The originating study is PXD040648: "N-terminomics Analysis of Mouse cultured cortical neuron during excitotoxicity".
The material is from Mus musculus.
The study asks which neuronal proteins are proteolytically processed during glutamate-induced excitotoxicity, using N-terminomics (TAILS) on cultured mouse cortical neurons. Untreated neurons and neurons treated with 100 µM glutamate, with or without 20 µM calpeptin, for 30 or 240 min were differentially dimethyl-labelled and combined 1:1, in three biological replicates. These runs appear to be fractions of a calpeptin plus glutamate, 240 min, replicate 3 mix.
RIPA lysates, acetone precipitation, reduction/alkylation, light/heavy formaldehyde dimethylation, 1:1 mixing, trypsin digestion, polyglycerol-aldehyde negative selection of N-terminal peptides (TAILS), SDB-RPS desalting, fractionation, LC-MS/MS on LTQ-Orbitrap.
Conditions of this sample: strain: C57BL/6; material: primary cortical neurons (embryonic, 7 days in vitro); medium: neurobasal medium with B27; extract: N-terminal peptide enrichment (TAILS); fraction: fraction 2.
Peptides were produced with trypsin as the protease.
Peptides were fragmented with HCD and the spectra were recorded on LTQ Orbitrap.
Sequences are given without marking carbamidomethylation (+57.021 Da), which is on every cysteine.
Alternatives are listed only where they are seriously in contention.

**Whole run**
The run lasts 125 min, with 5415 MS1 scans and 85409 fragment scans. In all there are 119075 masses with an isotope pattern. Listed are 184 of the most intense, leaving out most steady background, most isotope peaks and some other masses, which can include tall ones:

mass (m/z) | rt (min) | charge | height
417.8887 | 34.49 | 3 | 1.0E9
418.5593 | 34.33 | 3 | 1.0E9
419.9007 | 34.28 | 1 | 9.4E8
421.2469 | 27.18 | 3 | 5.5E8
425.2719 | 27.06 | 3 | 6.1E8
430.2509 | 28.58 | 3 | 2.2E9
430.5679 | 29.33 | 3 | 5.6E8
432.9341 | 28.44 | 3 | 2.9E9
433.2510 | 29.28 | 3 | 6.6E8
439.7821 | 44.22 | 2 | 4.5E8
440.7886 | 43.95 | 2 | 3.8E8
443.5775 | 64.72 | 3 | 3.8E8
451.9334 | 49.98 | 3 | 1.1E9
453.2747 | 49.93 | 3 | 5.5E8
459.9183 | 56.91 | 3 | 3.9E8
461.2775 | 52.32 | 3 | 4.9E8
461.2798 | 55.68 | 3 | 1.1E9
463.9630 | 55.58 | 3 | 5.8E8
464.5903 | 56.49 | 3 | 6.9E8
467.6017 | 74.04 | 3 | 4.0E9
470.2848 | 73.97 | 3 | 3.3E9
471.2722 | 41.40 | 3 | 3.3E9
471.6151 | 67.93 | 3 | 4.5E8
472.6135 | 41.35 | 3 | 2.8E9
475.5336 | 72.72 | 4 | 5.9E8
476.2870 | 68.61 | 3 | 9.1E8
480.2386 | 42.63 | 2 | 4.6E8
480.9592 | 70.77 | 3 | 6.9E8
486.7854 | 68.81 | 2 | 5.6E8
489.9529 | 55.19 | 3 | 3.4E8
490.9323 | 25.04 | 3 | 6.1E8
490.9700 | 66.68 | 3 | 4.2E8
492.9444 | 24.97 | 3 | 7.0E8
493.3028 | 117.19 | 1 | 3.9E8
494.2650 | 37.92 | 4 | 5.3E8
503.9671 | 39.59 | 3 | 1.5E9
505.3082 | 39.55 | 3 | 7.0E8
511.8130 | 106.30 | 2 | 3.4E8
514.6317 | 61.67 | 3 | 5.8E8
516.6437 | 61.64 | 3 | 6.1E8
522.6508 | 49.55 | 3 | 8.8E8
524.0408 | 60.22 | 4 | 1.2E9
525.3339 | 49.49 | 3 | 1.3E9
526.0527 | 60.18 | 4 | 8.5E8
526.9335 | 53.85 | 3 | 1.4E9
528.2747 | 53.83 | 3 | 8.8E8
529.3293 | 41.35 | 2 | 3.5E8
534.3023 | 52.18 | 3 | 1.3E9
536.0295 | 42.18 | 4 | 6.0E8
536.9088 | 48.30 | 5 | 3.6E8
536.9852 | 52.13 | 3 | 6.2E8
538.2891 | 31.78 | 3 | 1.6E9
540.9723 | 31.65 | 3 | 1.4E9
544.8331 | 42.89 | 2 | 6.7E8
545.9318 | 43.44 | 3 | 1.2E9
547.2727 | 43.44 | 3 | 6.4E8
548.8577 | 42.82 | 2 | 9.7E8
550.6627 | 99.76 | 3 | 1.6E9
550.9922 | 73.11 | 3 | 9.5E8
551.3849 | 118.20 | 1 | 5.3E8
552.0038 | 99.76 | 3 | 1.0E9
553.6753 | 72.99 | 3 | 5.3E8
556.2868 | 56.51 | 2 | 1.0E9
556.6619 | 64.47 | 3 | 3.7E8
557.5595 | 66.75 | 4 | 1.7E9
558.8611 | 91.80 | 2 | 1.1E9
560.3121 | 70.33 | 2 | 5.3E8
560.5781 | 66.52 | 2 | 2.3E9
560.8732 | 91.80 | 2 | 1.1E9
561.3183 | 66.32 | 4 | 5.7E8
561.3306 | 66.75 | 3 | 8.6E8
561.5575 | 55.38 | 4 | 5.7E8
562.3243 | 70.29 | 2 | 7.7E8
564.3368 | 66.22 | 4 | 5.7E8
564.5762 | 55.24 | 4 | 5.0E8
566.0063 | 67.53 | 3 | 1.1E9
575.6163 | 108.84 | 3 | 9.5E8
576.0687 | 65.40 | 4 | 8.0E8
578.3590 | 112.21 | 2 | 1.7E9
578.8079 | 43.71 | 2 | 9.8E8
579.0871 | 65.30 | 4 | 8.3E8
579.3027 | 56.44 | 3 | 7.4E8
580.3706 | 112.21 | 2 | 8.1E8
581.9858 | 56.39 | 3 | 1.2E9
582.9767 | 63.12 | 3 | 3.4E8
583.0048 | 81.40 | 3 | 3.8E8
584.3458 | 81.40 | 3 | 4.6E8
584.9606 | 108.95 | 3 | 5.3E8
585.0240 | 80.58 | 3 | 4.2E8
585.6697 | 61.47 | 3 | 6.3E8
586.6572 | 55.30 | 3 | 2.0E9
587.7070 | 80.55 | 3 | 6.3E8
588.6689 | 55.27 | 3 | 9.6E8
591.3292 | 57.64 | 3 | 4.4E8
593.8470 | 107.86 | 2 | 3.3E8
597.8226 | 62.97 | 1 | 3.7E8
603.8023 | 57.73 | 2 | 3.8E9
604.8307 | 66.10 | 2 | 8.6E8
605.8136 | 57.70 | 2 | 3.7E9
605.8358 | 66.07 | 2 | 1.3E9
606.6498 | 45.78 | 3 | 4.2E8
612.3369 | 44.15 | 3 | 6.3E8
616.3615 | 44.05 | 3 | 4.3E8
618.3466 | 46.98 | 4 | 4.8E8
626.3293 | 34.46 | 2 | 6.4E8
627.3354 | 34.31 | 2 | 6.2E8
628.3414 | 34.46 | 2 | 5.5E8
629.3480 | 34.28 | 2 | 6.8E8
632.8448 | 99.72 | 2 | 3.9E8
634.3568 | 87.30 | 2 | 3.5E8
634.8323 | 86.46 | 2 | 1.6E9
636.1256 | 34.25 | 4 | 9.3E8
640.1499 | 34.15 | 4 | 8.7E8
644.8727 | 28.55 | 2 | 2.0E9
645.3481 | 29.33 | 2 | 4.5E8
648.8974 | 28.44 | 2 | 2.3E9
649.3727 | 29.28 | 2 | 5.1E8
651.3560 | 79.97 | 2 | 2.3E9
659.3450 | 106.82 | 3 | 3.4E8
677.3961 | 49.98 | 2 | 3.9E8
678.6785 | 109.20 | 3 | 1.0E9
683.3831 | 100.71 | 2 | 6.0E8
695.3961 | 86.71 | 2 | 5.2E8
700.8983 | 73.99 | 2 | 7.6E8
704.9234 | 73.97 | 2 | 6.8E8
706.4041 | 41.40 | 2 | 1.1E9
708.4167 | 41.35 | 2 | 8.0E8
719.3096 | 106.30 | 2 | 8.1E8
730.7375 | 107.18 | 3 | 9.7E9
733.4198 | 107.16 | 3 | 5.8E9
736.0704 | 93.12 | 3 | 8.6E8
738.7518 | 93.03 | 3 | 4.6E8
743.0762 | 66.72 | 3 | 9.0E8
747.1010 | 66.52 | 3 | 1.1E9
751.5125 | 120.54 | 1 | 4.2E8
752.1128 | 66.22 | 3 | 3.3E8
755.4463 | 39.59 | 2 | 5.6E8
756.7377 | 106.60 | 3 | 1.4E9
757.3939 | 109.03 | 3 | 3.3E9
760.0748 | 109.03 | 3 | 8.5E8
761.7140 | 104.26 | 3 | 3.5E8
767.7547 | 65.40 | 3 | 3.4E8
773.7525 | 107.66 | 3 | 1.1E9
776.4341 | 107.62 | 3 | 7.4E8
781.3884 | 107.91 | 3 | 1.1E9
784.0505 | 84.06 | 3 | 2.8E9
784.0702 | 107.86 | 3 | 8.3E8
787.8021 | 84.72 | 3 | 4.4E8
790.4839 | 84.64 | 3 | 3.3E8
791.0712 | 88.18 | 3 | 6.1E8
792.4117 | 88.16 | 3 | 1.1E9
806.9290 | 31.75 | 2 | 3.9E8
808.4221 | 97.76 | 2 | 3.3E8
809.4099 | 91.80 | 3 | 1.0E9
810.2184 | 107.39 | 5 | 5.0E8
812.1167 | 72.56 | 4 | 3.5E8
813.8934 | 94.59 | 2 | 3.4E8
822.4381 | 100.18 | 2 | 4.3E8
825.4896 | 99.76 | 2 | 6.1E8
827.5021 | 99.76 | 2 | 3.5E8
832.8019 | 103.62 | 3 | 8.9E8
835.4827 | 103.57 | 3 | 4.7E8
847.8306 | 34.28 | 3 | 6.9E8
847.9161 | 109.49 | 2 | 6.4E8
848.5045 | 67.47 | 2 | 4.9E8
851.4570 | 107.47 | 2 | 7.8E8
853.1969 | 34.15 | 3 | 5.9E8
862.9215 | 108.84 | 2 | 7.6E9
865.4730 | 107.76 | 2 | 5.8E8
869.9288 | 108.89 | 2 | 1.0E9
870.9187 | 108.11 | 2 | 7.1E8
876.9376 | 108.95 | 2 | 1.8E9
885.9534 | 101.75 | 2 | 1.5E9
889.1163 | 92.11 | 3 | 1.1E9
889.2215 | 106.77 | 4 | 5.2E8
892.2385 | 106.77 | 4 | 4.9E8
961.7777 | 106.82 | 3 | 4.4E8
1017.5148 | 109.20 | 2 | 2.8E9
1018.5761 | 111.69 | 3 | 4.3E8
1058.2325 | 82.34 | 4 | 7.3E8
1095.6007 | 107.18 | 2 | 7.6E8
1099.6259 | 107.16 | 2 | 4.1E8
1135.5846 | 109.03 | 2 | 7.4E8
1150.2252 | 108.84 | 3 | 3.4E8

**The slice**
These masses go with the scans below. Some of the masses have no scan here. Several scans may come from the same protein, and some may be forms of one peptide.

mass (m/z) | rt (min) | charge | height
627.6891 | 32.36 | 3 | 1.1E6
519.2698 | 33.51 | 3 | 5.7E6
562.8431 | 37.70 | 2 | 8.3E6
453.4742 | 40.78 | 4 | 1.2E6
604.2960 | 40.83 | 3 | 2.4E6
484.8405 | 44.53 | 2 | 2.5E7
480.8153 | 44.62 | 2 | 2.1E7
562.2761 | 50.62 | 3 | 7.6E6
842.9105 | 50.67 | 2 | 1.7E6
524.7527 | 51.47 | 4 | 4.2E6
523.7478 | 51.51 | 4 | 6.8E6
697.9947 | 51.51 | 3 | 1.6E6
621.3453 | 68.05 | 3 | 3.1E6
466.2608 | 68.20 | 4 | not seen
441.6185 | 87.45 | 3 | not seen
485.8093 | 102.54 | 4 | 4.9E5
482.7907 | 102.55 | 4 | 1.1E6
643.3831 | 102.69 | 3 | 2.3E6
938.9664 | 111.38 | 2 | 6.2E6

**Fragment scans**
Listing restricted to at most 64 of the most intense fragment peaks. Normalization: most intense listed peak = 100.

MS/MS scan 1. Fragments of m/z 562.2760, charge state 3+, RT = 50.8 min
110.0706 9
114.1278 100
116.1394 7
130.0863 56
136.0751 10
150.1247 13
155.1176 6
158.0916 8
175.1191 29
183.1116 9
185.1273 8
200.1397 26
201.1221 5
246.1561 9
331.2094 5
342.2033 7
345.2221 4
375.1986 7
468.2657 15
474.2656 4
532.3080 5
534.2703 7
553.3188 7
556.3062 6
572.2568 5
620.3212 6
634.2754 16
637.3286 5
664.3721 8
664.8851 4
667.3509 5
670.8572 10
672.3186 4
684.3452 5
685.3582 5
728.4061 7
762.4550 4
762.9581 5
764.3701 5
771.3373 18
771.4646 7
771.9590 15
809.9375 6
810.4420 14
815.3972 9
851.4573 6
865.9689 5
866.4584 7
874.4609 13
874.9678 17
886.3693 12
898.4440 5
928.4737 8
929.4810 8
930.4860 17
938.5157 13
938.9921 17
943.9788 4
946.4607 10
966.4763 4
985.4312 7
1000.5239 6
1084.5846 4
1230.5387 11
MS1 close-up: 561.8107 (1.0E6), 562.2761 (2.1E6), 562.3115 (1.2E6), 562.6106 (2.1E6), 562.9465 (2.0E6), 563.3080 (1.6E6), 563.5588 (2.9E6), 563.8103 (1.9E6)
Annotation: a1 (130.0863), y1 (175.1191), y7 (771.3373), y6 (634.2754), y8 (886.3693), y12 (1230.5387), H immonium (110.0706), y2 (246.1561), y1-17 (158.0916), y9 (985.4312), y3 (375.1986), b3 (342.2033), y11(2+) (572.2568), y15(2+) (764.3701), a2 (201.1221), y13(2+) (672.3186)
Suggested sequence: [+28.0313]-EALLSSAVDHGSDEAR (0.90)
From: T-complex protein 1 subunit beta (Cct2, P80314)

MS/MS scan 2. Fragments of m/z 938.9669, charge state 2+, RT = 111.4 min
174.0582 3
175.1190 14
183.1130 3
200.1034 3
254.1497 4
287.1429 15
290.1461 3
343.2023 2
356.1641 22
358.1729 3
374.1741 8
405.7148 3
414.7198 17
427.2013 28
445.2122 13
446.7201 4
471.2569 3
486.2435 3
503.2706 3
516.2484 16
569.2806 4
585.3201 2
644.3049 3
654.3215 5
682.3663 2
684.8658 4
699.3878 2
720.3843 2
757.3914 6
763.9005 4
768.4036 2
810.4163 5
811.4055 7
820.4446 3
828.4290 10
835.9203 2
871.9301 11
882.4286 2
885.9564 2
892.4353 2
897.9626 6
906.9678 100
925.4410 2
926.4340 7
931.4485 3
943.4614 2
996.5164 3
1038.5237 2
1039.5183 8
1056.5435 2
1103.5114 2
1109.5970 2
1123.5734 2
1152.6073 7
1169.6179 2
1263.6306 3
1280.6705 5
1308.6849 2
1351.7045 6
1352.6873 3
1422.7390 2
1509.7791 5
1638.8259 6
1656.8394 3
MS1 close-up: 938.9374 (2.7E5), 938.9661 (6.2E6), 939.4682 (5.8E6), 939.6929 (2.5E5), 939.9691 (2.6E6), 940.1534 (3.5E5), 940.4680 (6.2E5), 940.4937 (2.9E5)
Annotation: parent-64(2+) (906.9678), b4-18 (427.2013), b3-18 (356.1641), b5 (516.2484), b2 (287.1429), y1 (175.1190), b4 (445.2122), y7-64 (828.4290), b3 (374.1741), b15-64 (1638.8259), b7 (757.3914), int. SAAQ (358.1729), y4-17 (486.2435), y2 (290.1461), y4 (503.2706), b6 (644.3049), b1 (174.0582), y8-64 (943.4614), y6-64 (699.3878), y7 (892.4353), y9-64 (1056.5435), y9-17 (1103.5114)
Suggested sequence: [+42.0106]-MISAAQLLDELM[+15.9949]GRDR (0.99)
From: Luc7-like protein 3 (Luc7l3, Q5SUF2)

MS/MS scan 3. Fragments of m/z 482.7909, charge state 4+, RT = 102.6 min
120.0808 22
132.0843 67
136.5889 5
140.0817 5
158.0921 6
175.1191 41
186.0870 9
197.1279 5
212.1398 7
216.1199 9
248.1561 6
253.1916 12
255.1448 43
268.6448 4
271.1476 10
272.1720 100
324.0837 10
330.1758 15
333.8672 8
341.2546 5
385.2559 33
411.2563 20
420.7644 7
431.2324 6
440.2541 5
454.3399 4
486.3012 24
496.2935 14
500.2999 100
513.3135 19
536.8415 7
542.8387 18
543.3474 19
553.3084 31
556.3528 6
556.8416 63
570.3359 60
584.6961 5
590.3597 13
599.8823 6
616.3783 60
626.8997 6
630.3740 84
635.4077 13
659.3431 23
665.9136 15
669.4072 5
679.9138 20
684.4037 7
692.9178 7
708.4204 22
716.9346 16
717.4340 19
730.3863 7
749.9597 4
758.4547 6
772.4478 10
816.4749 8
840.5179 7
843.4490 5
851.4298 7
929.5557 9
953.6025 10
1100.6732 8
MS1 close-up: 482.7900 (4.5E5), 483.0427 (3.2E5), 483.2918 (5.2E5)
Annotation: b8(2+) (500.2999), y2 (272.1720), b10(2+) (630.3740), a1 (132.0843), b9(2+) (556.8416), y5 (570.3359), y2-17 (255.1448), y1 (175.1191), y3 (385.2559), y5-17 (553.3084), b5 (659.3431), b12(2+) (708.4204), F immonium (120.0808), b11(2+) (679.9138), y4 (513.3135), y9(2+) (543.3474), b5(2+) (330.1758), y4-17 (496.2935), y15(3+) (590.3597), y11(2+) (635.4077), b13(2+) (772.4478), b3(2+) (216.1199), y8 (929.5557), int. GQ (186.0870), y7 (816.4749), b8(3+) (333.8672), y12-17(2+) (684.4037), b6 (730.3863), y12(2+) (692.9178), y10(2+) (599.8823), b3 (431.2324), y11-17(2+) (626.8997), y1-17 (158.0921), y6 (669.4072), int. AIK[+28.0313] (341.2546), y2(2+) (136.5889), int. AIK[+28.0313]L (454.3399)
Suggested sequence: [+28.0313]-MK[+28.0313]DLDAIK[+28.0313]LFVGQIPR (0.90)
From: CUGBP, Elav-like family member 5 (Celf5, A0A5F8MPH2)

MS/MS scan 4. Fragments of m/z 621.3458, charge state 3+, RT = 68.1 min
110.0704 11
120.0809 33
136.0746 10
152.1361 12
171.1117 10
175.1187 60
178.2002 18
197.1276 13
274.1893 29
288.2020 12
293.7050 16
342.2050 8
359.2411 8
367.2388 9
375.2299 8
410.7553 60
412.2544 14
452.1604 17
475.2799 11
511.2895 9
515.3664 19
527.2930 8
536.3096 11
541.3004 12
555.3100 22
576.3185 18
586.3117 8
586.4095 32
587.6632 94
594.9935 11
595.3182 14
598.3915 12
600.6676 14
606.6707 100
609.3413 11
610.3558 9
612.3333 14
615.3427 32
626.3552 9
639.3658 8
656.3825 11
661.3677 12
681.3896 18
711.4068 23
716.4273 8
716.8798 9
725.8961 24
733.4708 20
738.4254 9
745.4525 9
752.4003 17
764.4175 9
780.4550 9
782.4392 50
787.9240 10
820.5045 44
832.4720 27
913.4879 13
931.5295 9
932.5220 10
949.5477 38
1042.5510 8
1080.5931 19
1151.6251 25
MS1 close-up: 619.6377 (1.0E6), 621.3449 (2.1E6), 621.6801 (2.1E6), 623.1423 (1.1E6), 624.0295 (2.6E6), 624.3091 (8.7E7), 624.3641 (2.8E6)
Annotation: y16(3+) (587.6632), y7(2+) (410.7553), y1 (175.1187), b8 (782.4392), y7 (820.5045), y8 (949.5477), F immonium (120.0809), y5 (586.4095), parent-18(3+) (615.3427), y15(2+) (832.4720), y10 (1151.6251), y13(2+) (725.8961), b7 (711.4068), y15(3+) (555.3100), y6 (733.4708), y9 (1080.5931), y4 (515.3664), y10(2+) (576.3185), b14(2+) (752.4003), y5(2+) (293.7050), b4 (412.2544), b6-17 (595.3182), b6 (612.3333), b9 (913.4879), y12(2+) (661.3677), b5 (541.3004), y2 (288.2020), y8(2+) (475.2799), y8-17 (932.5220), a2 (171.1117), b15(2+) (787.9240), b8-18 (764.4175), int. PGK[+28.0313]EAV (610.3558), y6(2+) (367.2388), y13-18(2+) (716.8798), int. PGK[+28.0313]EA (511.2895), y8-18 (931.5295), y3 (359.2411)
Suggested sequence: TPGK[+28.0313]EAVAMESFAK[+28.0313]ALR (0.85); or none of these (0.15)
From: T-complex protein 1 subunit beta (Cct2, P80314)

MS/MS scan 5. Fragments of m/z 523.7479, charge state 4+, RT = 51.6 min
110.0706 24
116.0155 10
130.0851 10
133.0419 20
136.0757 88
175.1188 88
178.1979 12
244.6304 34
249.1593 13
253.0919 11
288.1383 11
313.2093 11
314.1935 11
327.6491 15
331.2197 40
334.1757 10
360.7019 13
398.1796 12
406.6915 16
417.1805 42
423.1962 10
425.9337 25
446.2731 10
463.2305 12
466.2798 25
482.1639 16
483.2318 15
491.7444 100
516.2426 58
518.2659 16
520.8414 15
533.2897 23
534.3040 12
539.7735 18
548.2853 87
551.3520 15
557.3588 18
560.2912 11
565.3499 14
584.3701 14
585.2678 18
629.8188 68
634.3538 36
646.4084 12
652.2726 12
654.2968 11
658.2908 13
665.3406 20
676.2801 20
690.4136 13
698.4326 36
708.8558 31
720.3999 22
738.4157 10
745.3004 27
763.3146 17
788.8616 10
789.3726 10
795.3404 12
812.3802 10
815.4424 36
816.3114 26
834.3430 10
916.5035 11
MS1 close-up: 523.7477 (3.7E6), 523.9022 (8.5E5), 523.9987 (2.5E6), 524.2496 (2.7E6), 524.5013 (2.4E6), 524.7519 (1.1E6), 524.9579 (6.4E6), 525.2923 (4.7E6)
Annotation: y8(2+) (491.7444), Y immonium (136.0757), y1 (175.1188), y9(2+) (548.2853), y10(2+) (629.8188), b4 (516.2426), b3 (417.1805), y2 (331.2197), y12(2+) (708.8558), b6-18 (745.3004), H immonium (110.0706), y11(2+) (665.3406), C(cam) immonium (133.0419), b5 (676.2801), y9-17(2+) (539.7735), b6 (763.3146), int. HDND (482.1639), y6(2+) (406.6915), y8-17(2+) (483.2318), y5-17 (658.2908), y6-17(2+) (398.1796), y7(2+) (463.2305), y6-17 (795.3404), b2 (288.1383), y2-17 (314.1935), y2-18 (313.2093), int. HD (253.0919), y4 (560.2912), int. YLG (334.1757), b7 (834.3430), int. GLHD (423.1962), y6 (812.3802), y13(2+) (788.8616)
Suggested sequence: [+28.0313]-VCEVCSAYLGLHDNDRR (0.90)
From: Putative RNA-binding protein Luc7-like 2 (Luc7l2, Q7TNC4) (or a close relative)

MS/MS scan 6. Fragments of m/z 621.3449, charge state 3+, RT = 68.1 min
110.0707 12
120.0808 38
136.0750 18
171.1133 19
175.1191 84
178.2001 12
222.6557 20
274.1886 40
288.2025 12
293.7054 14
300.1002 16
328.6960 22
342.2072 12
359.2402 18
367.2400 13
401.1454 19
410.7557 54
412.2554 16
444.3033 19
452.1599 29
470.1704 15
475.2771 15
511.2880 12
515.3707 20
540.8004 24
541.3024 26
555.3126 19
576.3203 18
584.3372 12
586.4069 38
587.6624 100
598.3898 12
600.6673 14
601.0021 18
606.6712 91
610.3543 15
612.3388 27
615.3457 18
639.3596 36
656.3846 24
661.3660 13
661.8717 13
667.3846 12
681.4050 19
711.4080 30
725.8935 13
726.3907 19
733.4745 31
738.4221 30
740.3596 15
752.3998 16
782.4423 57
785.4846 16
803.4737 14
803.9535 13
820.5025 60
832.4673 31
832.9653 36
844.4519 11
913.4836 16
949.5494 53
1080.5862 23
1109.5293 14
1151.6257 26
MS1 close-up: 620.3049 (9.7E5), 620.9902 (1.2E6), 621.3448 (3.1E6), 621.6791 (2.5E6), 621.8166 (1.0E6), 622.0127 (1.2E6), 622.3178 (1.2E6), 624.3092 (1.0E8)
Same precursor as scan 4 and at about the same time. Recurring here: that scan's y9, y10, y10(2+), y12(2+), y13(2+), y15(2+), y15(3+) and y16(3+).
Annotation: y16(3+) (587.6624), y1 (175.1191), y7 (820.5025), b8 (782.4423), y7(2+) (410.7557), y8 (949.5494), y5 (586.4069), F immonium (120.0808), y15(2+) M+1 (832.9653), y6 (733.4745), y15(2+) (832.4673), b7 (711.4080), b6 (612.3388), y10 (1151.6257), b5 (541.3024), y9(2+) (540.8004), y9 (1080.5862), y4 (515.3707), a2 (171.1133), y15(3+) (555.3126), y13(2+) M+1 (726.3907), y3 (359.2402), parent-18(3+) (615.3457), y10(2+) (576.3203), b14(2+) (752.3998), b4 (412.2554), b9 (913.4836), y8(2+) (475.2771), int. PGK[+28.0313]EAV (610.3543), y7-17 (803.4737), y5(2+) (293.7054), y13(2+) (725.8935), y12(2+) M+1 (661.8717), y14(2+) (803.9535), y6(2+) (367.2400), y12(2+) (661.3660), int. PGK[+28.0313]EA (511.2880), y2 (288.2025), a6 (584.3372), b16(2+) (844.4519)
Suggested sequence: TPGK[+28.0313]EAVAMESFAK[+28.0313]ALR (0.90)
From: T-complex protein 1 subunit beta (Cct2, P80314)

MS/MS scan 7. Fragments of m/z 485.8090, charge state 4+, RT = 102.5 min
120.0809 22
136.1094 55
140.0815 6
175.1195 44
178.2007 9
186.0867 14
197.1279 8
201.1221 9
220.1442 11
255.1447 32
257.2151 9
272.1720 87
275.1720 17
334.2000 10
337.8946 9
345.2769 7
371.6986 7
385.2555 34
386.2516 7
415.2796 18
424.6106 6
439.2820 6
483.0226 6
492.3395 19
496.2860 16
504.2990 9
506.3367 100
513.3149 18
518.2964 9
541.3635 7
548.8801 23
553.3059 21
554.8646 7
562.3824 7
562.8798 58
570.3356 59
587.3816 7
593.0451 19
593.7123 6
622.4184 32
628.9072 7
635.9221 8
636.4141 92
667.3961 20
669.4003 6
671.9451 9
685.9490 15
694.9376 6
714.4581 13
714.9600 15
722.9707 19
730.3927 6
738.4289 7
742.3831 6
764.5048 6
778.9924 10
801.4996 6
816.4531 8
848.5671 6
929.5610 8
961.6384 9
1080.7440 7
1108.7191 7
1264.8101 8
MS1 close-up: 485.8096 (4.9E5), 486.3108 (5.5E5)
Relative to scan 3, the neutral mass is about 12.07 Da heavier. Shared peaks include that scan's y1, y2, y3, y4, y5, y6 and y8. Moved by the same mass, divided by the ion's charge: scan 3's b8(2+) to 506.3367, b8(3+) to 337.8946, b9(2+) to 562.8798, b10(2+) to 636.4141, b11(2+) to 685.9490.
Annotation: b8(2+) (506.3367), b10(2+) (636.4141), y2 (272.1720), y5 (570.3356), b9(2+) (562.8798), a1 (136.1094), y1 (175.1195), y3 (385.2555), y2-17 (255.1447), F immonium (120.0809), y5-17 (553.3059), b5 (667.3961), y15(3+) (593.0451), y4 (513.3149), y4-17 (496.2860), b11(2+) (685.9490), b12(2+) M+1 (714.9600), int. GQ (186.0867), b12(2+) (714.4581), b3(2+) (220.1442), b5(2+) (334.2000), int. K[+32.0564]DLD (504.2990), b8(3+) (337.8946), y8 (929.5610), b6 (738.4289), y11-17(2+) (628.9072), b10(3+) (424.6106), b3 (439.2820), y6 (669.4003), y12(2+) (694.9376)
Suggested sequence: [+32.0564]-MK[+32.0564]DLDAIK[+32.0564]LFVGQIPR (0.90)
From: CUGBP, Elav-like family member 5 (Celf5, A0A5F8MPH2)

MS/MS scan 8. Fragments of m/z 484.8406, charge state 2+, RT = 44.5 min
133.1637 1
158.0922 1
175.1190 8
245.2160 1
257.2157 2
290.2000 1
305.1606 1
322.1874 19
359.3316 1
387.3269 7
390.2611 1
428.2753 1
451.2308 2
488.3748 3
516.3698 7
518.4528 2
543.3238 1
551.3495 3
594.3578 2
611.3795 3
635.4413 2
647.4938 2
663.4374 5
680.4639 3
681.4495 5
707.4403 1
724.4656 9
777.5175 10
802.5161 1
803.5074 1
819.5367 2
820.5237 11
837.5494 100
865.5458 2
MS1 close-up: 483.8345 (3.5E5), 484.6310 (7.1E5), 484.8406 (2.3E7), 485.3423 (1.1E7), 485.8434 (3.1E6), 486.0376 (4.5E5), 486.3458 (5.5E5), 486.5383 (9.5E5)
Annotation: y6 (837.5494), y2 (322.1874), y6-17 (820.5237), y5 (724.4656), y1 (175.1190), int. LIK[+32.0564]E (516.3698), int. LIK[+32.0564] (387.3269), y4 (611.3795), y4-17 (594.3578), y3 (451.2308), y6-18 (819.5367), b5 (647.4938), b4 (518.4528), b2 (245.2160), y2-17 (305.1606), y1-17 (158.0922), int. K[+32.0564]E (290.2000), y5-17 (707.4403)
Suggested sequence: [+32.0564]-VLIK[+32.0564]EFR (0.90)
From: Phosphatidylinositol transfer protein beta isoform (Pitpnb, P53811)

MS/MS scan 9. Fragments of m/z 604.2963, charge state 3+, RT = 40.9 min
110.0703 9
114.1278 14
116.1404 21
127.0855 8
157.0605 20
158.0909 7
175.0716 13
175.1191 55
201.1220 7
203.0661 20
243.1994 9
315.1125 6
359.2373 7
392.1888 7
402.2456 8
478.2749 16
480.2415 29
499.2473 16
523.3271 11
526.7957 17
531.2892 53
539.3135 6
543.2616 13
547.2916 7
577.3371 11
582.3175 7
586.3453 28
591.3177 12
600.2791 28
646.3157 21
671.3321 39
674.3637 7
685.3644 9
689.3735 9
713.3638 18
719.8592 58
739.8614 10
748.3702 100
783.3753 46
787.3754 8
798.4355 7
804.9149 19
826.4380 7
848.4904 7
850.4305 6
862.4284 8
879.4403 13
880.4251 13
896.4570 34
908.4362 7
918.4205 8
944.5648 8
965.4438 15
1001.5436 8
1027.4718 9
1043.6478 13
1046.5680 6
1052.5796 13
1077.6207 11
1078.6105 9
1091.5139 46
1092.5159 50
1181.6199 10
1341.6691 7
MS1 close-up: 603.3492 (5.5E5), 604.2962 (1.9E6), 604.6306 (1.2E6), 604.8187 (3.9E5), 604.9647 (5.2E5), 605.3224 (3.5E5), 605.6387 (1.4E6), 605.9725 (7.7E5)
Annotation: y12(2+) (748.3702), y11(2+) (719.8592), y1 (175.1191), y4 (531.2892), y6 (783.3753), y10(2+) (671.3321), y7 (896.4570), y5 (646.3157), b2 (203.0661), y13(2+) (804.9149), y8(2+) (526.7957), y12(3+) (499.2473), y8 (1052.5796), y7-17 (879.4403), a2 (175.0716), int. PCEK[+28.0313] (543.2616), y9(2+) (591.3177), y9 (1181.6199), y12-17(2+) (739.8614), H immonium (110.0703), y3 (402.2456), y14(2+) (862.4284), y10 (1341.6691), y6(2+) (392.1888), y1-17 (158.0909), y9-18(2+) (582.3175), int. GPC (315.1125)
Suggested sequence: SDLGPCEK[+28.0313]IHDENLR (0.90)
From: Luc7-like protein 3 (Luc7l3, Q5SUF2)

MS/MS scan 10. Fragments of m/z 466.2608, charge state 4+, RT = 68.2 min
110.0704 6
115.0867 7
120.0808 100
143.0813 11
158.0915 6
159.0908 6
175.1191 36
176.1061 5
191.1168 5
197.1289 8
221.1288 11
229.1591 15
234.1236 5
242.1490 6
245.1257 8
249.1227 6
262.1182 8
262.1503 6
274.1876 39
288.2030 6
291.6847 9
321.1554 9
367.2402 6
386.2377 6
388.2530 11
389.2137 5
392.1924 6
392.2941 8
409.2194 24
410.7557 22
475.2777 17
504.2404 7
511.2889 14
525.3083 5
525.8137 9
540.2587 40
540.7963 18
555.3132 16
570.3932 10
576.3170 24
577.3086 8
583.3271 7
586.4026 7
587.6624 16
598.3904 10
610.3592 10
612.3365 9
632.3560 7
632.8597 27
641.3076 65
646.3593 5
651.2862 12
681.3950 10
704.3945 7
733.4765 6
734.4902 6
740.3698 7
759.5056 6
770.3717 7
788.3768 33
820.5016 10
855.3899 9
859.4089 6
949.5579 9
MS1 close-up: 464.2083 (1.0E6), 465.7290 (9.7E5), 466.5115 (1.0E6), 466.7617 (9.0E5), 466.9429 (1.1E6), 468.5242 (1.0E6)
Same neutral mass as scan 6, in a different charge state and at about the same time. Recurring here: scan 6's y6(2+), y7, y7(2+), y8(2+), y9(2+), y10(2+), y15(3+) and y16(3+).
Annotation: F immonium (120.0808), y1 (175.1191), y10(2+) (576.3170), y7(2+) (410.7557), y9(2+) (540.7963), y8(2+) (475.2777), y16(3+) (587.6624), y15(3+) (555.3132), int. PGK[+28.0313]EA (511.2889), int. PGK[+28.0313]EAV (610.3592), y7 (820.5016), b6 (612.3365), y5 (586.4026), y6(2+) (367.2402), y1-17 (158.0915), b5-18(2+) (262.1503), y6 (733.4765), int. AVA (242.1490), y2 (288.2030)
Suggested sequence: TPGK[+28.0313]EAVAMESFAK[+28.0313]ALR (0.80); or none of these (0.20)
From: T-complex protein 1 subunit beta (Cct2, P80314), if the peptide is right

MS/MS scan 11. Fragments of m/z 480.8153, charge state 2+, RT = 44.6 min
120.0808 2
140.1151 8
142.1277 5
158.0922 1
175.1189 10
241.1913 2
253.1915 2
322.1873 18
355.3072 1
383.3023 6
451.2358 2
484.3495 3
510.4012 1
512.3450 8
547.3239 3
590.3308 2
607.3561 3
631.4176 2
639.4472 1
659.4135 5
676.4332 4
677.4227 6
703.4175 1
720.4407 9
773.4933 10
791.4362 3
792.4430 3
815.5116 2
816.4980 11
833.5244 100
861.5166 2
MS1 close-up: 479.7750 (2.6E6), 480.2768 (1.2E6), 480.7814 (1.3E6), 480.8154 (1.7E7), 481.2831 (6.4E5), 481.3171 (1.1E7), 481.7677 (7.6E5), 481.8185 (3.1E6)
Compared with scan 8, the neutral mass is about 8.05 Da lighter. Shared peaks include scan 8's y1 and y2. Shifted by that mass: scan 8's b4 to 510.4012, b5 to 639.4472.
Annotation: y6 (833.5244), y2 (322.1873), y6-17 (816.4980), y1 (175.1189), y5 (720.4407), int. LIK[+28.0313]E (512.3450), int. LIK[+28.0313] (383.3023), y4 (607.3561), y4-17 (590.3308), y6-18 (815.5116), b2 (241.1913), F immonium (120.0808), b5 (639.4472), b4 (510.4012), y1-17 (158.0922), y5-17 (703.4175)
Suggested sequence: [+28.0313]-VLIK[+28.0313]EFR (0.90)
From: Phosphatidylinositol transfer protein beta isoform (Pitpnb, P53811)

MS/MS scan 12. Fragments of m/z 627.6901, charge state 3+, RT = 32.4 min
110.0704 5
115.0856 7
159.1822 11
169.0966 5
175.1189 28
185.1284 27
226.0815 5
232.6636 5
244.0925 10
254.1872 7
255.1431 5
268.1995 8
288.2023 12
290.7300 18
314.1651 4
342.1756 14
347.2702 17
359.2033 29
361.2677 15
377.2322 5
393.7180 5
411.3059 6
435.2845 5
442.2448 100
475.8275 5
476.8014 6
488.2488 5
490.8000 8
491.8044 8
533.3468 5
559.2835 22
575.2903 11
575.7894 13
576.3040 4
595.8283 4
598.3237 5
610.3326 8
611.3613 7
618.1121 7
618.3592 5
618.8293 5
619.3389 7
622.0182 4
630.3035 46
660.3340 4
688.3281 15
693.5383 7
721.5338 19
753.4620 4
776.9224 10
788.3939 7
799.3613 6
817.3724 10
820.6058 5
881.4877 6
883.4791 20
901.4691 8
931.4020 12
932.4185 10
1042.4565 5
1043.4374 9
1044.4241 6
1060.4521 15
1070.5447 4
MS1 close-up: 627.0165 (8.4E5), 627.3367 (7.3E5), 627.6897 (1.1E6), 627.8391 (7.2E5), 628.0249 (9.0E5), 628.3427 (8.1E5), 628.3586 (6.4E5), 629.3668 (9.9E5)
Annotation: y1 (175.1189), y7-18 (883.4791), y2 (288.2023), y13(2+) (776.9224), b9(2+) (490.8000), y7 (901.4691), y6 (788.3939), b11(2+) (611.3613), b7(2+) (377.2322), parent-17(3+) (622.0182), y5 (660.3340), b7 (753.4620)
Suggested sequence: [+28.0313]-GSK[+28.0313]PGK[+28.0313]NVQLQENEIR (0.40); or none of these (0.60)
From: Serine/threonine-protein phosphatase PP1-gamma catalytic subunit (Ppp1cc, P63087), if the peptide is right

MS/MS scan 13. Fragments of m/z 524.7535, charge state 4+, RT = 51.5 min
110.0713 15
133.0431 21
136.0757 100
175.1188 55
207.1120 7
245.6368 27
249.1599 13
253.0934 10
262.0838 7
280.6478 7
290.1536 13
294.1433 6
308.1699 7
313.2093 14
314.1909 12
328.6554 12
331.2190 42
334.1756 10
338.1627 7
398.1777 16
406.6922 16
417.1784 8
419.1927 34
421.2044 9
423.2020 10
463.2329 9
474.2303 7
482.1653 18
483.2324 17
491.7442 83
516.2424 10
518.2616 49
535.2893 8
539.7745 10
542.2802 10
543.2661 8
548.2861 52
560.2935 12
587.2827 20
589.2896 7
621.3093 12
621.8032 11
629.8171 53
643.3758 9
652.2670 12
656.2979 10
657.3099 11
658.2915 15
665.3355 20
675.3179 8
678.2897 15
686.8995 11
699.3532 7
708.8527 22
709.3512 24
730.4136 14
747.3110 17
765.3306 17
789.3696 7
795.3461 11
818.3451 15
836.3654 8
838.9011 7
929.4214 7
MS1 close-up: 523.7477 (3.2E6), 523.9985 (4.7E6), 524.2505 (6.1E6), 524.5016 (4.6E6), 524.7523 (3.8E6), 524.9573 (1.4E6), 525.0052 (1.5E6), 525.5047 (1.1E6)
Compared with scan 5, this peptide measures about 4.02 Da heavier. The peaks in common include scan 5's y4, y6(2+), y7(2+), y8(2+), y9(2+), y10(2+), y11(2+) and y12(2+). Shifted by that mass: that scan's b3 to 421.2044.
Annotation: Y immonium (136.0757), y8(2+) (491.7442), y1 (175.1188), y10(2+) (629.8171), y9(2+) (548.2861), y2 (331.2190), y12(2+) M+1 (709.3512), y12(2+) (708.8527), C(cam) immonium (133.0431), y11(2+) (665.3355), int. HDND (482.1653), y8-17(2+) (483.2324), y6-17(2+) (398.1777), y6(2+) (406.6922), H immonium (110.0713), y5-17 (658.2915), y2-18 (313.2093), y2-17 (314.1909), y10-17(2+) (621.3093), y4 (560.2935), y6-17 (795.3461), y5-18 (657.3099), y9-17(2+) (539.7745), int. HD (253.0934), y4-18 (542.2802), int. YLG (334.1756), b3 (421.2044), y7(2+) (463.2329), y5 (675.3179), y4-17 (543.2661), y4(2+) (280.6478), y5(2+) (338.1627), int. GLH (308.1699)
Suggested sequence: [+32.0564]-VCEVCSAYLGLHDNDRR (0.90)
From: Putative RNA-binding protein Luc7-like 2 (Luc7l2, Q7TNC4) (or a close relative)

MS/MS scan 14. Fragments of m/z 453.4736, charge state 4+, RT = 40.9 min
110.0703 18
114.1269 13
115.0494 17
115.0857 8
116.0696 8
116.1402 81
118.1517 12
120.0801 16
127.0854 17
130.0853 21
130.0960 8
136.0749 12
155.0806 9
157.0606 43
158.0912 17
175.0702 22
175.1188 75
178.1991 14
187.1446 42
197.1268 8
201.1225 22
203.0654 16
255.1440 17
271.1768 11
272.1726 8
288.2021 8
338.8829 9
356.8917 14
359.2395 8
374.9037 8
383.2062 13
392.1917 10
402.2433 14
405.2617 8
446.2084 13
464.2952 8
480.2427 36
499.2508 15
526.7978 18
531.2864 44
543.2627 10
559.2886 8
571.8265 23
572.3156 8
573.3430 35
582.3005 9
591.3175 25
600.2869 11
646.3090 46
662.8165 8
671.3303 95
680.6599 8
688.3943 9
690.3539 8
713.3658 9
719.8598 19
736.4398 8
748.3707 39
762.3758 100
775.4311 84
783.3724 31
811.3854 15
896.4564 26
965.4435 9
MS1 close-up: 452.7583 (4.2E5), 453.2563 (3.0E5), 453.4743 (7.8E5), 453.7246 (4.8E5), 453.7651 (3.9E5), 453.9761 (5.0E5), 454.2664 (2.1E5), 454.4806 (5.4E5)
Same neutral mass as scan 9, in a different charge state and at about the same time. Shared peaks include that scan's y6(2+), y7, y8(2+), y9(2+), y10(2+), y11(2+), y12(2+) and y12(3+).
Annotation: y10(2+) (671.3303), y1 (175.1188), y5 (646.3090), y4 (531.2864), y12(2+) (748.3707), y11(3+) (480.2427), y6 (783.3724), y7 (896.4564), y9(2+) (591.3175), a2 (175.0702), y11(2+) (719.8598), H immonium (110.0703), y8(2+) (526.7978), int. GP-28 (127.0854), y1-17 (158.0912), b2 (203.0654), y12(3+) (499.2508), y3 (402.2433), int. CEK[+28.0313] (446.2084), y2-17 (271.1768), y6(2+) (392.1917), int. PCEK[+28.0313] (543.2627), y9-18(2+) (582.3005), int. GP (155.0806), y2 (288.2021), y10-17(2+) (662.8165), int. CEK[+28.0313]I (559.2886)
Suggested sequence: SDLGPCEK[+28.0313]IHDENLR (0.90)
From: Luc7-like protein 3 (Luc7l3, Q5SUF2)

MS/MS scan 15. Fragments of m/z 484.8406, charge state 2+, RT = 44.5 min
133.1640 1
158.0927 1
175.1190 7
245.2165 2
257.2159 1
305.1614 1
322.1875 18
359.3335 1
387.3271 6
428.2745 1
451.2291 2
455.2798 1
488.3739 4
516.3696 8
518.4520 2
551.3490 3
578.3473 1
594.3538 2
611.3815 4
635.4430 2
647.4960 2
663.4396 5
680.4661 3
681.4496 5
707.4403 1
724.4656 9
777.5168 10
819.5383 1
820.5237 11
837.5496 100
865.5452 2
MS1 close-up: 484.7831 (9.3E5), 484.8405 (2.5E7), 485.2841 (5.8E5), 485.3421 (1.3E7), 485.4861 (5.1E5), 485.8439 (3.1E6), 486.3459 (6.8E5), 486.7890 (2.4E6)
The same precursor as scan 8 and at about the same time. Recurring here: that scan's b4, b5, y1, y2, y3, y4, y5 and y6.
Annotation: y6 (837.5496), y2 (322.1875), y6-17 (820.5237), y5 (724.4656), int. LIK[+32.0564]E (516.3696), y1 (175.1190), int. LIK[+32.0564] (387.3271), y4 (611.3815), y4-17 (594.3538), b5 (647.4960), b2 (245.2165), y3 (451.2291), b4 (518.4520), y6-18 (819.5383), y5-17 (707.4403), y2-17 (305.1614), y1-17 (158.0927)
Suggested sequence: [+32.0564]-VLIK[+32.0564]EFR (0.90)
From: Phosphatidylinositol transfer protein beta isoform (Pitpnb, P53811)

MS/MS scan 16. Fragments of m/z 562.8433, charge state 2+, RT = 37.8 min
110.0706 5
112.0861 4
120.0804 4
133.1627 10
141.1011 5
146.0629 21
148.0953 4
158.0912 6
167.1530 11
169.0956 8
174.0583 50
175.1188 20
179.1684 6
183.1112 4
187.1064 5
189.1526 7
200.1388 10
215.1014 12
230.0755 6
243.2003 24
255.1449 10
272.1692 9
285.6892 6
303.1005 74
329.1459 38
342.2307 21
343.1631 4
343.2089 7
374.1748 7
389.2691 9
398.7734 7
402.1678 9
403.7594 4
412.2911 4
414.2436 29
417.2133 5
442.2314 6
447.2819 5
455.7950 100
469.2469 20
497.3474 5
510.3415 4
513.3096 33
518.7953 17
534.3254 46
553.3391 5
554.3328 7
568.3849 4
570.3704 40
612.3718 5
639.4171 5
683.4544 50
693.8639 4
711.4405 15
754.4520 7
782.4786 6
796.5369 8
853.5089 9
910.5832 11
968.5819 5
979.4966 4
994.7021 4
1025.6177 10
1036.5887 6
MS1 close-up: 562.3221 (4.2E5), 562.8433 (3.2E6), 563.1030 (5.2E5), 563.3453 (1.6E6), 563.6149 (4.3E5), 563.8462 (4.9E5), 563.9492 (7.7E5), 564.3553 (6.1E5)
Annotation: y8(2+) (455.7950), y6 (683.4544), y5 (570.3704), b3 (329.1459), y9(2+) (513.3096), y4 (414.2436), y6(2+) (342.2307), y1 (175.1188), b6 (711.4405), b2 (215.1014), y8 (910.5832), y2-17 (255.1449), y9 (1025.6177), y2 (272.1692), b8 (853.5089), y7 (796.5369), int. AP (169.0956), y7(2+) (398.7734), parent-17(2+) (554.3328), y3 (343.2089), b7 (782.4786), y5(2+) (285.6892), b4 (442.2314), int. DN (230.0755), y1-17 (158.0912), y8-17(2+) (447.2819), int. NIIK[+28.0313] (497.3474), a2 (187.1064), int. AP-28 (141.1011), y5-17 (553.3391), int. DNI (343.1631), R-17 immonium (112.0861), int. IK[+28.0313]AA (412.2911)
Suggested sequence: VDNIIK[+28.0313]AAPR (0.90)
From: T-complex protein 1 subunit beta (Cct2, P80314)

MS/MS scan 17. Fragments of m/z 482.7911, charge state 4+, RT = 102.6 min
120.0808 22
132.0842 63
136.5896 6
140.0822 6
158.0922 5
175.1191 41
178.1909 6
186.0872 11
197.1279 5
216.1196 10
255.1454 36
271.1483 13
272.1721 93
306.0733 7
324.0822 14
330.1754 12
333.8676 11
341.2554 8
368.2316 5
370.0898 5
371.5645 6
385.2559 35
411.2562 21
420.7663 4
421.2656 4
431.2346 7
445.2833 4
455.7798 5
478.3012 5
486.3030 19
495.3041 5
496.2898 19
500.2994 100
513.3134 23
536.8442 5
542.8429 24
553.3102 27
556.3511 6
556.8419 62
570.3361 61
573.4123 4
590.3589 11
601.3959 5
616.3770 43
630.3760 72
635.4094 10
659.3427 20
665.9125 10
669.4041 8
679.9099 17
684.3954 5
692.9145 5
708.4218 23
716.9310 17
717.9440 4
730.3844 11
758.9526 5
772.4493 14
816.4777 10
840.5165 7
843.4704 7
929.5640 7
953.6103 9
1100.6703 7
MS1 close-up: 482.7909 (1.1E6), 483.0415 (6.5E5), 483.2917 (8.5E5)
The same precursor as scan 3 and at about the same time. Shared peaks include that scan's y4, y5, y6, y7, y8, y11(2+), y12(2+) and y15(3+).
Annotation: b8(2+) (500.2994), y2 (272.1721), b10(2+) (630.3760), a1 (132.0842), b9(2+) (556.8419), y5 (570.3361), y1 (175.1191), y2-17 (255.1454), y3 (385.2559), y5-17 (553.3102), y4 (513.3134), b12(2+) (708.4218), F immonium (120.0808), b5 (659.3427), y4-17 (496.2898), b11(2+) (679.9099), b13(2+) (772.4493), b5(2+) (330.1754), int. GQ (186.0872), b8(3+) (333.8676), b6 (730.3844), y15(3+) (590.3589), b3(2+) (216.1196), y11(2+) (635.4094), y7 (816.4777), y6 (669.4041), int. AIK[+28.0313] (341.2554), b3 (431.2346), b7 (843.4704), y8 (929.5640), y2(2+) (136.5896), b9(3+) (371.5645), y12(2+) (692.9145), y3-17 (368.2316), y1-17 (158.0922), y4-18 (495.3041)
Suggested sequence: [+28.0313]-MK[+28.0313]DLDAIK[+28.0313]LFVGQIPR (0.90)
From: CUGBP, Elav-like family member 5 (Celf5, A0A5F8MPH2)

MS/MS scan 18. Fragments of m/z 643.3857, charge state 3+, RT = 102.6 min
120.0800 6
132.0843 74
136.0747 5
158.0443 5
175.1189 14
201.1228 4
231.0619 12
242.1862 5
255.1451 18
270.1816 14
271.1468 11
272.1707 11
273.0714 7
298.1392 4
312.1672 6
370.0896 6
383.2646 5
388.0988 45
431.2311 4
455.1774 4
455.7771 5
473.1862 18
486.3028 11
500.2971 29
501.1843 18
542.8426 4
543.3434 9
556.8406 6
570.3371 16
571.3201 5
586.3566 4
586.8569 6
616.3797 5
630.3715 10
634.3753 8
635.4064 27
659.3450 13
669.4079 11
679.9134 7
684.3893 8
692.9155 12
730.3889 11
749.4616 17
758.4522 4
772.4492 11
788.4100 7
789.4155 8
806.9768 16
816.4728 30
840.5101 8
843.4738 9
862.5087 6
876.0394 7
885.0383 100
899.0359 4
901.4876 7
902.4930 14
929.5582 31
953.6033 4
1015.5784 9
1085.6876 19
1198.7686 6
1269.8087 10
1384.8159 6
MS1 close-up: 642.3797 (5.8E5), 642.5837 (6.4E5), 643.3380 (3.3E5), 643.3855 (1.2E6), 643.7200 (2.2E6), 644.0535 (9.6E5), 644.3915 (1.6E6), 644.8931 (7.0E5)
Same neutral mass as scan 17, at another charge and at about the same time. Recurring here: scan 17's y1, y2, y5, y6, y7, y8, y11(2+) and y12(2+).
Annotation: y15(2+) (885.0383), a1 (132.0843), y8 (929.5582), y7 (816.4728), b8(2+) (500.2971), y11(2+) (635.4064), y9 (1085.6876), y2-17 (255.1451), y13(2+) (749.4616), y14(2+) (806.9768), y5 (570.3371), y1 (175.1189), b5 (659.3450), y12(2+) (692.9155), y2 (272.1707), b6 (730.3889), y6 (669.4079), b13(2+) (772.4492), y11 (1269.8087), b10(2+) (630.3715), y9(2+) (543.3434), b7 (843.4738), b11(2+) (679.9134), y15-18(2+) (876.0394), F immonium (120.0800), y12 (1384.8159), b9(2+) (556.8406), y10 (1198.7686), b3 (431.2311)
Suggested sequence: [+28.0313]-MK[+28.0313]DLDAIK[+28.0313]LFVGQIPR (0.90)
From: CUGBP, Elav-like family member 5 (Celf5, A0A5F8MPH2)

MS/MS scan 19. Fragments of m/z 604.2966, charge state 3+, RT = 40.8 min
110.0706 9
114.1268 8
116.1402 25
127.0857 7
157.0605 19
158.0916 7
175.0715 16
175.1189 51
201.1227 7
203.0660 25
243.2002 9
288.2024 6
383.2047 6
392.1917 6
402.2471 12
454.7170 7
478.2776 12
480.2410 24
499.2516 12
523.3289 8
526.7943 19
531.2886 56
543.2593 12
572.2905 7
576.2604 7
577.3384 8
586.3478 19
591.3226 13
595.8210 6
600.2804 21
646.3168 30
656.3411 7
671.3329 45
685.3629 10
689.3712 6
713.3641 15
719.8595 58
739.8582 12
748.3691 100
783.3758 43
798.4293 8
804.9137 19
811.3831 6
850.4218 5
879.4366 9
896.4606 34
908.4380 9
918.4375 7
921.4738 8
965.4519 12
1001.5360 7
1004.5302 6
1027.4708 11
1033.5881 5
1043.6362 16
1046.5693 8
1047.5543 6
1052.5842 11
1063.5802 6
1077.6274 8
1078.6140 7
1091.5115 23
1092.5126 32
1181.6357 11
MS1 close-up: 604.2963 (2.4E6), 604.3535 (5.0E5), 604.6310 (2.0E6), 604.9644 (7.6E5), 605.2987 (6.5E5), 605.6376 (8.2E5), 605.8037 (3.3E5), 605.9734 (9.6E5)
Same precursor as scan 9 and at about the same time. Recurring here: that scan's y8(2+), y9, y9(2+), y10(2+), y11(2+), y12(2+), y12(3+) and y13(2+).
Annotation: y12(2+) (748.3691), y11(2+) (719.8595), y4 (531.2886), y1 (175.1189), y10(2+) (671.3329), y6 (783.3758), y7 (896.4606), y5 (646.3168), b2 (203.0660), y13(2+) (804.9137), y8(2+) (526.7943), a2 (175.0715), y9(2+) (591.3226), y3 (402.2471), y12(3+) (499.2516), y12-17(2+) (739.8582), int. PCEK[+28.0313] (543.2593), y8 (1052.5842), y9 (1181.6357), H immonium (110.0706), y7-17 (879.4366), y1-17 (158.0916), int. PCEK[+28.0313]I (656.3411), y2 (288.2024), y6(2+) (392.1917)
Suggested sequence: SDLGPCEK[+28.0313]IHDENLR (0.90)
From: Luc7-like protein 3 (Luc7l3, Q5SUF2)

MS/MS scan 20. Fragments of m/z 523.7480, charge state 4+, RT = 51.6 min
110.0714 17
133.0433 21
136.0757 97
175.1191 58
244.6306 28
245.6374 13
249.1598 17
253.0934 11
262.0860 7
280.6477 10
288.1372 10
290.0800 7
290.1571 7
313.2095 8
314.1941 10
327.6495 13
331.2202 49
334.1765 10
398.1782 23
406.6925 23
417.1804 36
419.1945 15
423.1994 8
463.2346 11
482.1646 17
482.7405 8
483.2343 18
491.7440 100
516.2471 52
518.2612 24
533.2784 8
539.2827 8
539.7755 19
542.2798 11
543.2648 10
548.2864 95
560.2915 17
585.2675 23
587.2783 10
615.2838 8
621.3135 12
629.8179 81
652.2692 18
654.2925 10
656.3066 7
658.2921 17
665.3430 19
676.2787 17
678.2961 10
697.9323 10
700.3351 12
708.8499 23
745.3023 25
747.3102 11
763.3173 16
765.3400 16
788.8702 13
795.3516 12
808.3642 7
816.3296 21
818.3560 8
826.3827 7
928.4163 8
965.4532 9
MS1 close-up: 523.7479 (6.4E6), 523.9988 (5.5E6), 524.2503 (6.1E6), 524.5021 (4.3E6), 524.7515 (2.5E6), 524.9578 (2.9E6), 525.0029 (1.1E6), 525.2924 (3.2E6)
The same precursor as scan 5 and at about the same time. Recurring here: that scan's y6(2+), y7(2+), y8(2+), y9(2+), y10(2+), y11(2+), y12(2+) and y13(2+).
Annotation: y8(2+) (491.7440), Y immonium (136.0757), y9(2+) (548.2864), y10(2+) (629.8179), y1 (175.1191), b4 (516.2471), y2 (331.2202), b3 (417.1804), b6-18 (745.3023), y12(2+) (708.8499), y6-17(2+) (398.1782), y6(2+) (406.6925), C(cam) immonium (133.0433), b7-18 (816.3296), y9-17(2+) (539.7755), y11(2+) (665.3430), y8-17(2+) (483.2343), y4 (560.2915), b5 (676.2787), y5-17 (658.2921), H immonium (110.0714), int. HDND (482.1646), b6 (763.3173), y13(2+) (788.8702), y10-17(2+) (621.3135), y6-17 (795.3516), b12-18(2+) (700.3351), y7(2+) (463.2346), y4-18 (542.2798), int. HD (253.0934), y4-17 (543.2648), y2-17 (314.1941), y4(2+) (280.6477), b2 (288.1372), int. YLG (334.1765), y8-17 (965.4532), y2-18 (313.2095), int. GLHD (423.1994), y8-18(2+) (482.7405), y9-18(2+) (539.2827), int. CE (290.0800), int. CE-28 (262.0860)
Suggested sequence: [+28.0313]-VCEVCSAYLGLHDNDRR (0.90)
From: Putative RNA-binding protein Luc7-like 2 (Luc7l2, Q7TNC4) (or a close relative)

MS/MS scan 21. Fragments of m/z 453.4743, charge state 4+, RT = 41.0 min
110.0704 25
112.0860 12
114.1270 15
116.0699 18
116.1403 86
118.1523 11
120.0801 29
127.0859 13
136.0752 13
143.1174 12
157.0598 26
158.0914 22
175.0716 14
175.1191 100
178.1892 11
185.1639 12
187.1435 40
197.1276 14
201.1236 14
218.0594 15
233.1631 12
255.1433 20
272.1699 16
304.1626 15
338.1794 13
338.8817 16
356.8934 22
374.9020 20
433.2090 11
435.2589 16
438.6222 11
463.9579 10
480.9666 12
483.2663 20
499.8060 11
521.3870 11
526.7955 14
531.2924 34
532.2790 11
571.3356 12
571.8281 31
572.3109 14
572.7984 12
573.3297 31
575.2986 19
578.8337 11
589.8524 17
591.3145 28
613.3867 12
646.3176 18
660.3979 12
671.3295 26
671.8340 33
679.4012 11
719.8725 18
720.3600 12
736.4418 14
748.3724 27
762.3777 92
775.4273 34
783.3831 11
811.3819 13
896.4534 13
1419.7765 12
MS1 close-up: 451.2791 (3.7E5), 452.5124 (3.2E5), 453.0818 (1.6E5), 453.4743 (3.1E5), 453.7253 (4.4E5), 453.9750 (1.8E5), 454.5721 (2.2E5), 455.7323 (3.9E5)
Same neutral mass as scan 19, in a different charge state and at about the same time. Shared peaks include scan 19's y5, y6, y7, y8(2+), y9(2+), y10(2+), y11(2+) and y12(2+).
Annotation: y1 (175.1191), y4 (531.2924), y10(2+) M+1 (671.8340), y9(2+) (591.3145), y12(2+) (748.3724), y10(2+) (671.3295), H immonium (110.0704), y1-17 (158.0914), y5 (646.3176), y11(2+) (719.8725), a2 (175.0716), y8(2+) (526.7955), y7 (896.4534), R-17 immonium (112.0860), y6 (783.3831)
Suggested sequence: SDLGPCEK[+28.0313]IHDENLR (0.90)
From: Luc7-like protein 3 (Luc7l3, Q5SUF2)

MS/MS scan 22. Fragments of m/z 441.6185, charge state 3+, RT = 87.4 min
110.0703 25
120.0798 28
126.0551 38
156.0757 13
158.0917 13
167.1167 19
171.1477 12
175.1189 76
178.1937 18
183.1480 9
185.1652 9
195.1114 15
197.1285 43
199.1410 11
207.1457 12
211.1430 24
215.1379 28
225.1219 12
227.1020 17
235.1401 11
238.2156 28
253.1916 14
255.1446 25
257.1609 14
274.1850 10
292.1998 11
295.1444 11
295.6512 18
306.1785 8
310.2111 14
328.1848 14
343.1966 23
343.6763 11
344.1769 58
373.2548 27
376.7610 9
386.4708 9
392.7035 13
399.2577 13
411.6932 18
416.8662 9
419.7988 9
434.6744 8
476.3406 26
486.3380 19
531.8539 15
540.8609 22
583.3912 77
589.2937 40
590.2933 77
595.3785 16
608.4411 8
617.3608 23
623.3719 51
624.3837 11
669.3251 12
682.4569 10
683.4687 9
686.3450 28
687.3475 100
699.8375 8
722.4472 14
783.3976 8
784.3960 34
Annotation: y5 (583.3912), y1 (175.1189), a3 (344.1769), b5-18 (623.3719), a2 (215.1379), y3 (373.2548), y8(2+) (476.3406), y9(2+) (540.8609), y4 (486.3380), y9-18(2+) (531.8539), y2-17 (257.1609), b6-18 (722.4472), int. VPL (310.2111), int. ELK[+28.0313] (399.2577), y1-17 (158.0917), b2-18 (225.1219), y5(2+) (292.1998), y6 (682.4569), y2 (274.1850), y7(2+) (419.7988)
Suggested sequence: ELELK[+28.0313]VPLVVR (0.90)
From: Succinate--CoA ligase [GDP-forming] subunit beta, mitochondrial (Suclg2, Q9Z2I8)

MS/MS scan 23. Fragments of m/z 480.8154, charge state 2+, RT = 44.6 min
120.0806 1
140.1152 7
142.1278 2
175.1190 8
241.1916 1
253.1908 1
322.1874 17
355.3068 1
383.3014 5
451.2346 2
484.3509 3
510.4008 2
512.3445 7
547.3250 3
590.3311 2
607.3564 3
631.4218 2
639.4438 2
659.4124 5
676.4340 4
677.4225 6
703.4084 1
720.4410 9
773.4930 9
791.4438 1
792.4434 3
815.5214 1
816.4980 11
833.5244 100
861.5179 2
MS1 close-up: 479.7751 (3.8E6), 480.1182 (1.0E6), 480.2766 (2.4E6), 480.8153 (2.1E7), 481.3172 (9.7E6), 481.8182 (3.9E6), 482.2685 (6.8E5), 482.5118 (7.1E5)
The same precursor as scan 11 and at about the same time. Recurring here: that scan's b2, b4, b5, y1, y2, y4, y5 and y6.
Annotation: y6 (833.5244), y2 (322.1874), y6-17 (816.4980), y5 (720.4410), y1 (175.1190), int. LIK[+28.0313]E (512.3445), int. LIK[+28.0313] (383.3014), y4 (607.3564), y4-17 (590.3311), b4 (510.4008), y3 (451.2346), b5 (639.4438), y6-18 (815.5214), b2 (241.1916), y5-17 (703.4084), F immonium (120.0806)
Suggested sequence: [+28.0313]-VLIK[+28.0313]EFR (0.90)
From: Phosphatidylinositol transfer protein beta isoform (Pitpnb, P53811)

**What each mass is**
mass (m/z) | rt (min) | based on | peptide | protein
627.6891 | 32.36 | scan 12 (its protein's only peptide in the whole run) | [+28.0313]-GSK[+28.0313]PGK[+28.0313]NVQLQENEIR (only a guess) | Ppp1cc, if the peptide is right (rests on one peptide)
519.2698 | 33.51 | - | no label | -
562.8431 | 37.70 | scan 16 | VDNIIK[+28.0313]AAPR | Cct2
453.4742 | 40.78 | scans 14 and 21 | SDLGPCEK[+28.0313]IHDENLR | Luc7l3
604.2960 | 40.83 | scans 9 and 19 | SDLGPCEK[+28.0313]IHDENLR | Luc7l3
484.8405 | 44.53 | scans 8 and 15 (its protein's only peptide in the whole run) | [+32.0564]-VLIK[+32.0564]EFR | Pitpnb (rests on one peptide)
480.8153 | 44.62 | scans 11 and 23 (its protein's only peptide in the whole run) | [+28.0313]-VLIK[+28.0313]EFR | Pitpnb (rests on one peptide)
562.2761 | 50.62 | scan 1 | [+28.0313]-EALLSSAVDHGSDEAR | Cct2
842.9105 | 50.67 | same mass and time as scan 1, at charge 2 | [+28.0313]-EALLSSAVDHGSDEAR | Cct2
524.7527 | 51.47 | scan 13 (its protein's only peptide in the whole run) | [+32.0564]-VCEVCSAYLGLHDNDRR | Luc7l2 (or a close relative) (rests on one peptide)
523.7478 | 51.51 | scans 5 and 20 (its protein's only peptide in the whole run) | [+28.0313]-VCEVCSAYLGLHDNDRR | Luc7l2 (or a close relative) (rests on one peptide)
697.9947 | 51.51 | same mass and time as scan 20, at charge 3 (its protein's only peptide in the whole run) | [+28.0313]-VCEVCSAYLGLHDNDRR | Luc7l2 (or a close relative) (rests on one peptide)
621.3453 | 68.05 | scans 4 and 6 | TPGK[+28.0313]EAVAMESFAK[+28.0313]ALR | Cct2
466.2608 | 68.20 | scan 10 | TPGK[+28.0313]EAVAMESFAK[+28.0313]ALR (uncertain) | Cct2, if the peptide is right
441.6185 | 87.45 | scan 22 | ELELK[+28.0313]VPLVVR | Suclg2
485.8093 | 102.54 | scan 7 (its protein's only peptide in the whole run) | [+32.0564]-MK[+32.0564]DLDAIK[+32.0564]LFVGQIPR | Celf5 (rests on one peptide)
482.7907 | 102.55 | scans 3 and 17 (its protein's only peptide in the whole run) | [+28.0313]-MK[+28.0313]DLDAIK[+28.0313]LFVGQIPR | Celf5 (rests on one peptide)
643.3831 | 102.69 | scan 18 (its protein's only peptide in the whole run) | [+28.0313]-MK[+28.0313]DLDAIK[+28.0313]LFVGQIPR | Celf5 (rests on one peptide)
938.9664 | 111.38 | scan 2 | [+42.0106]-MISAAQLLDELM[+15.9949]GRDR | Luc7l3

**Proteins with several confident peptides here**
- Scans 1, 4, 6 and 16: 3 peptides of T-complex protein 1 subunit beta (Cct2, P80314). These scans cover residues 139-154, 428-444 and 517-526 of its 535 residues. Scan 10 may belong here too.
- Scans 2, 9, 14, 19 and 21: 2 peptides of Luc7-like protein 3 (Luc7l3, Q5SUF2). These scans cover residues 1-16 and 53-67 of its 432 residues.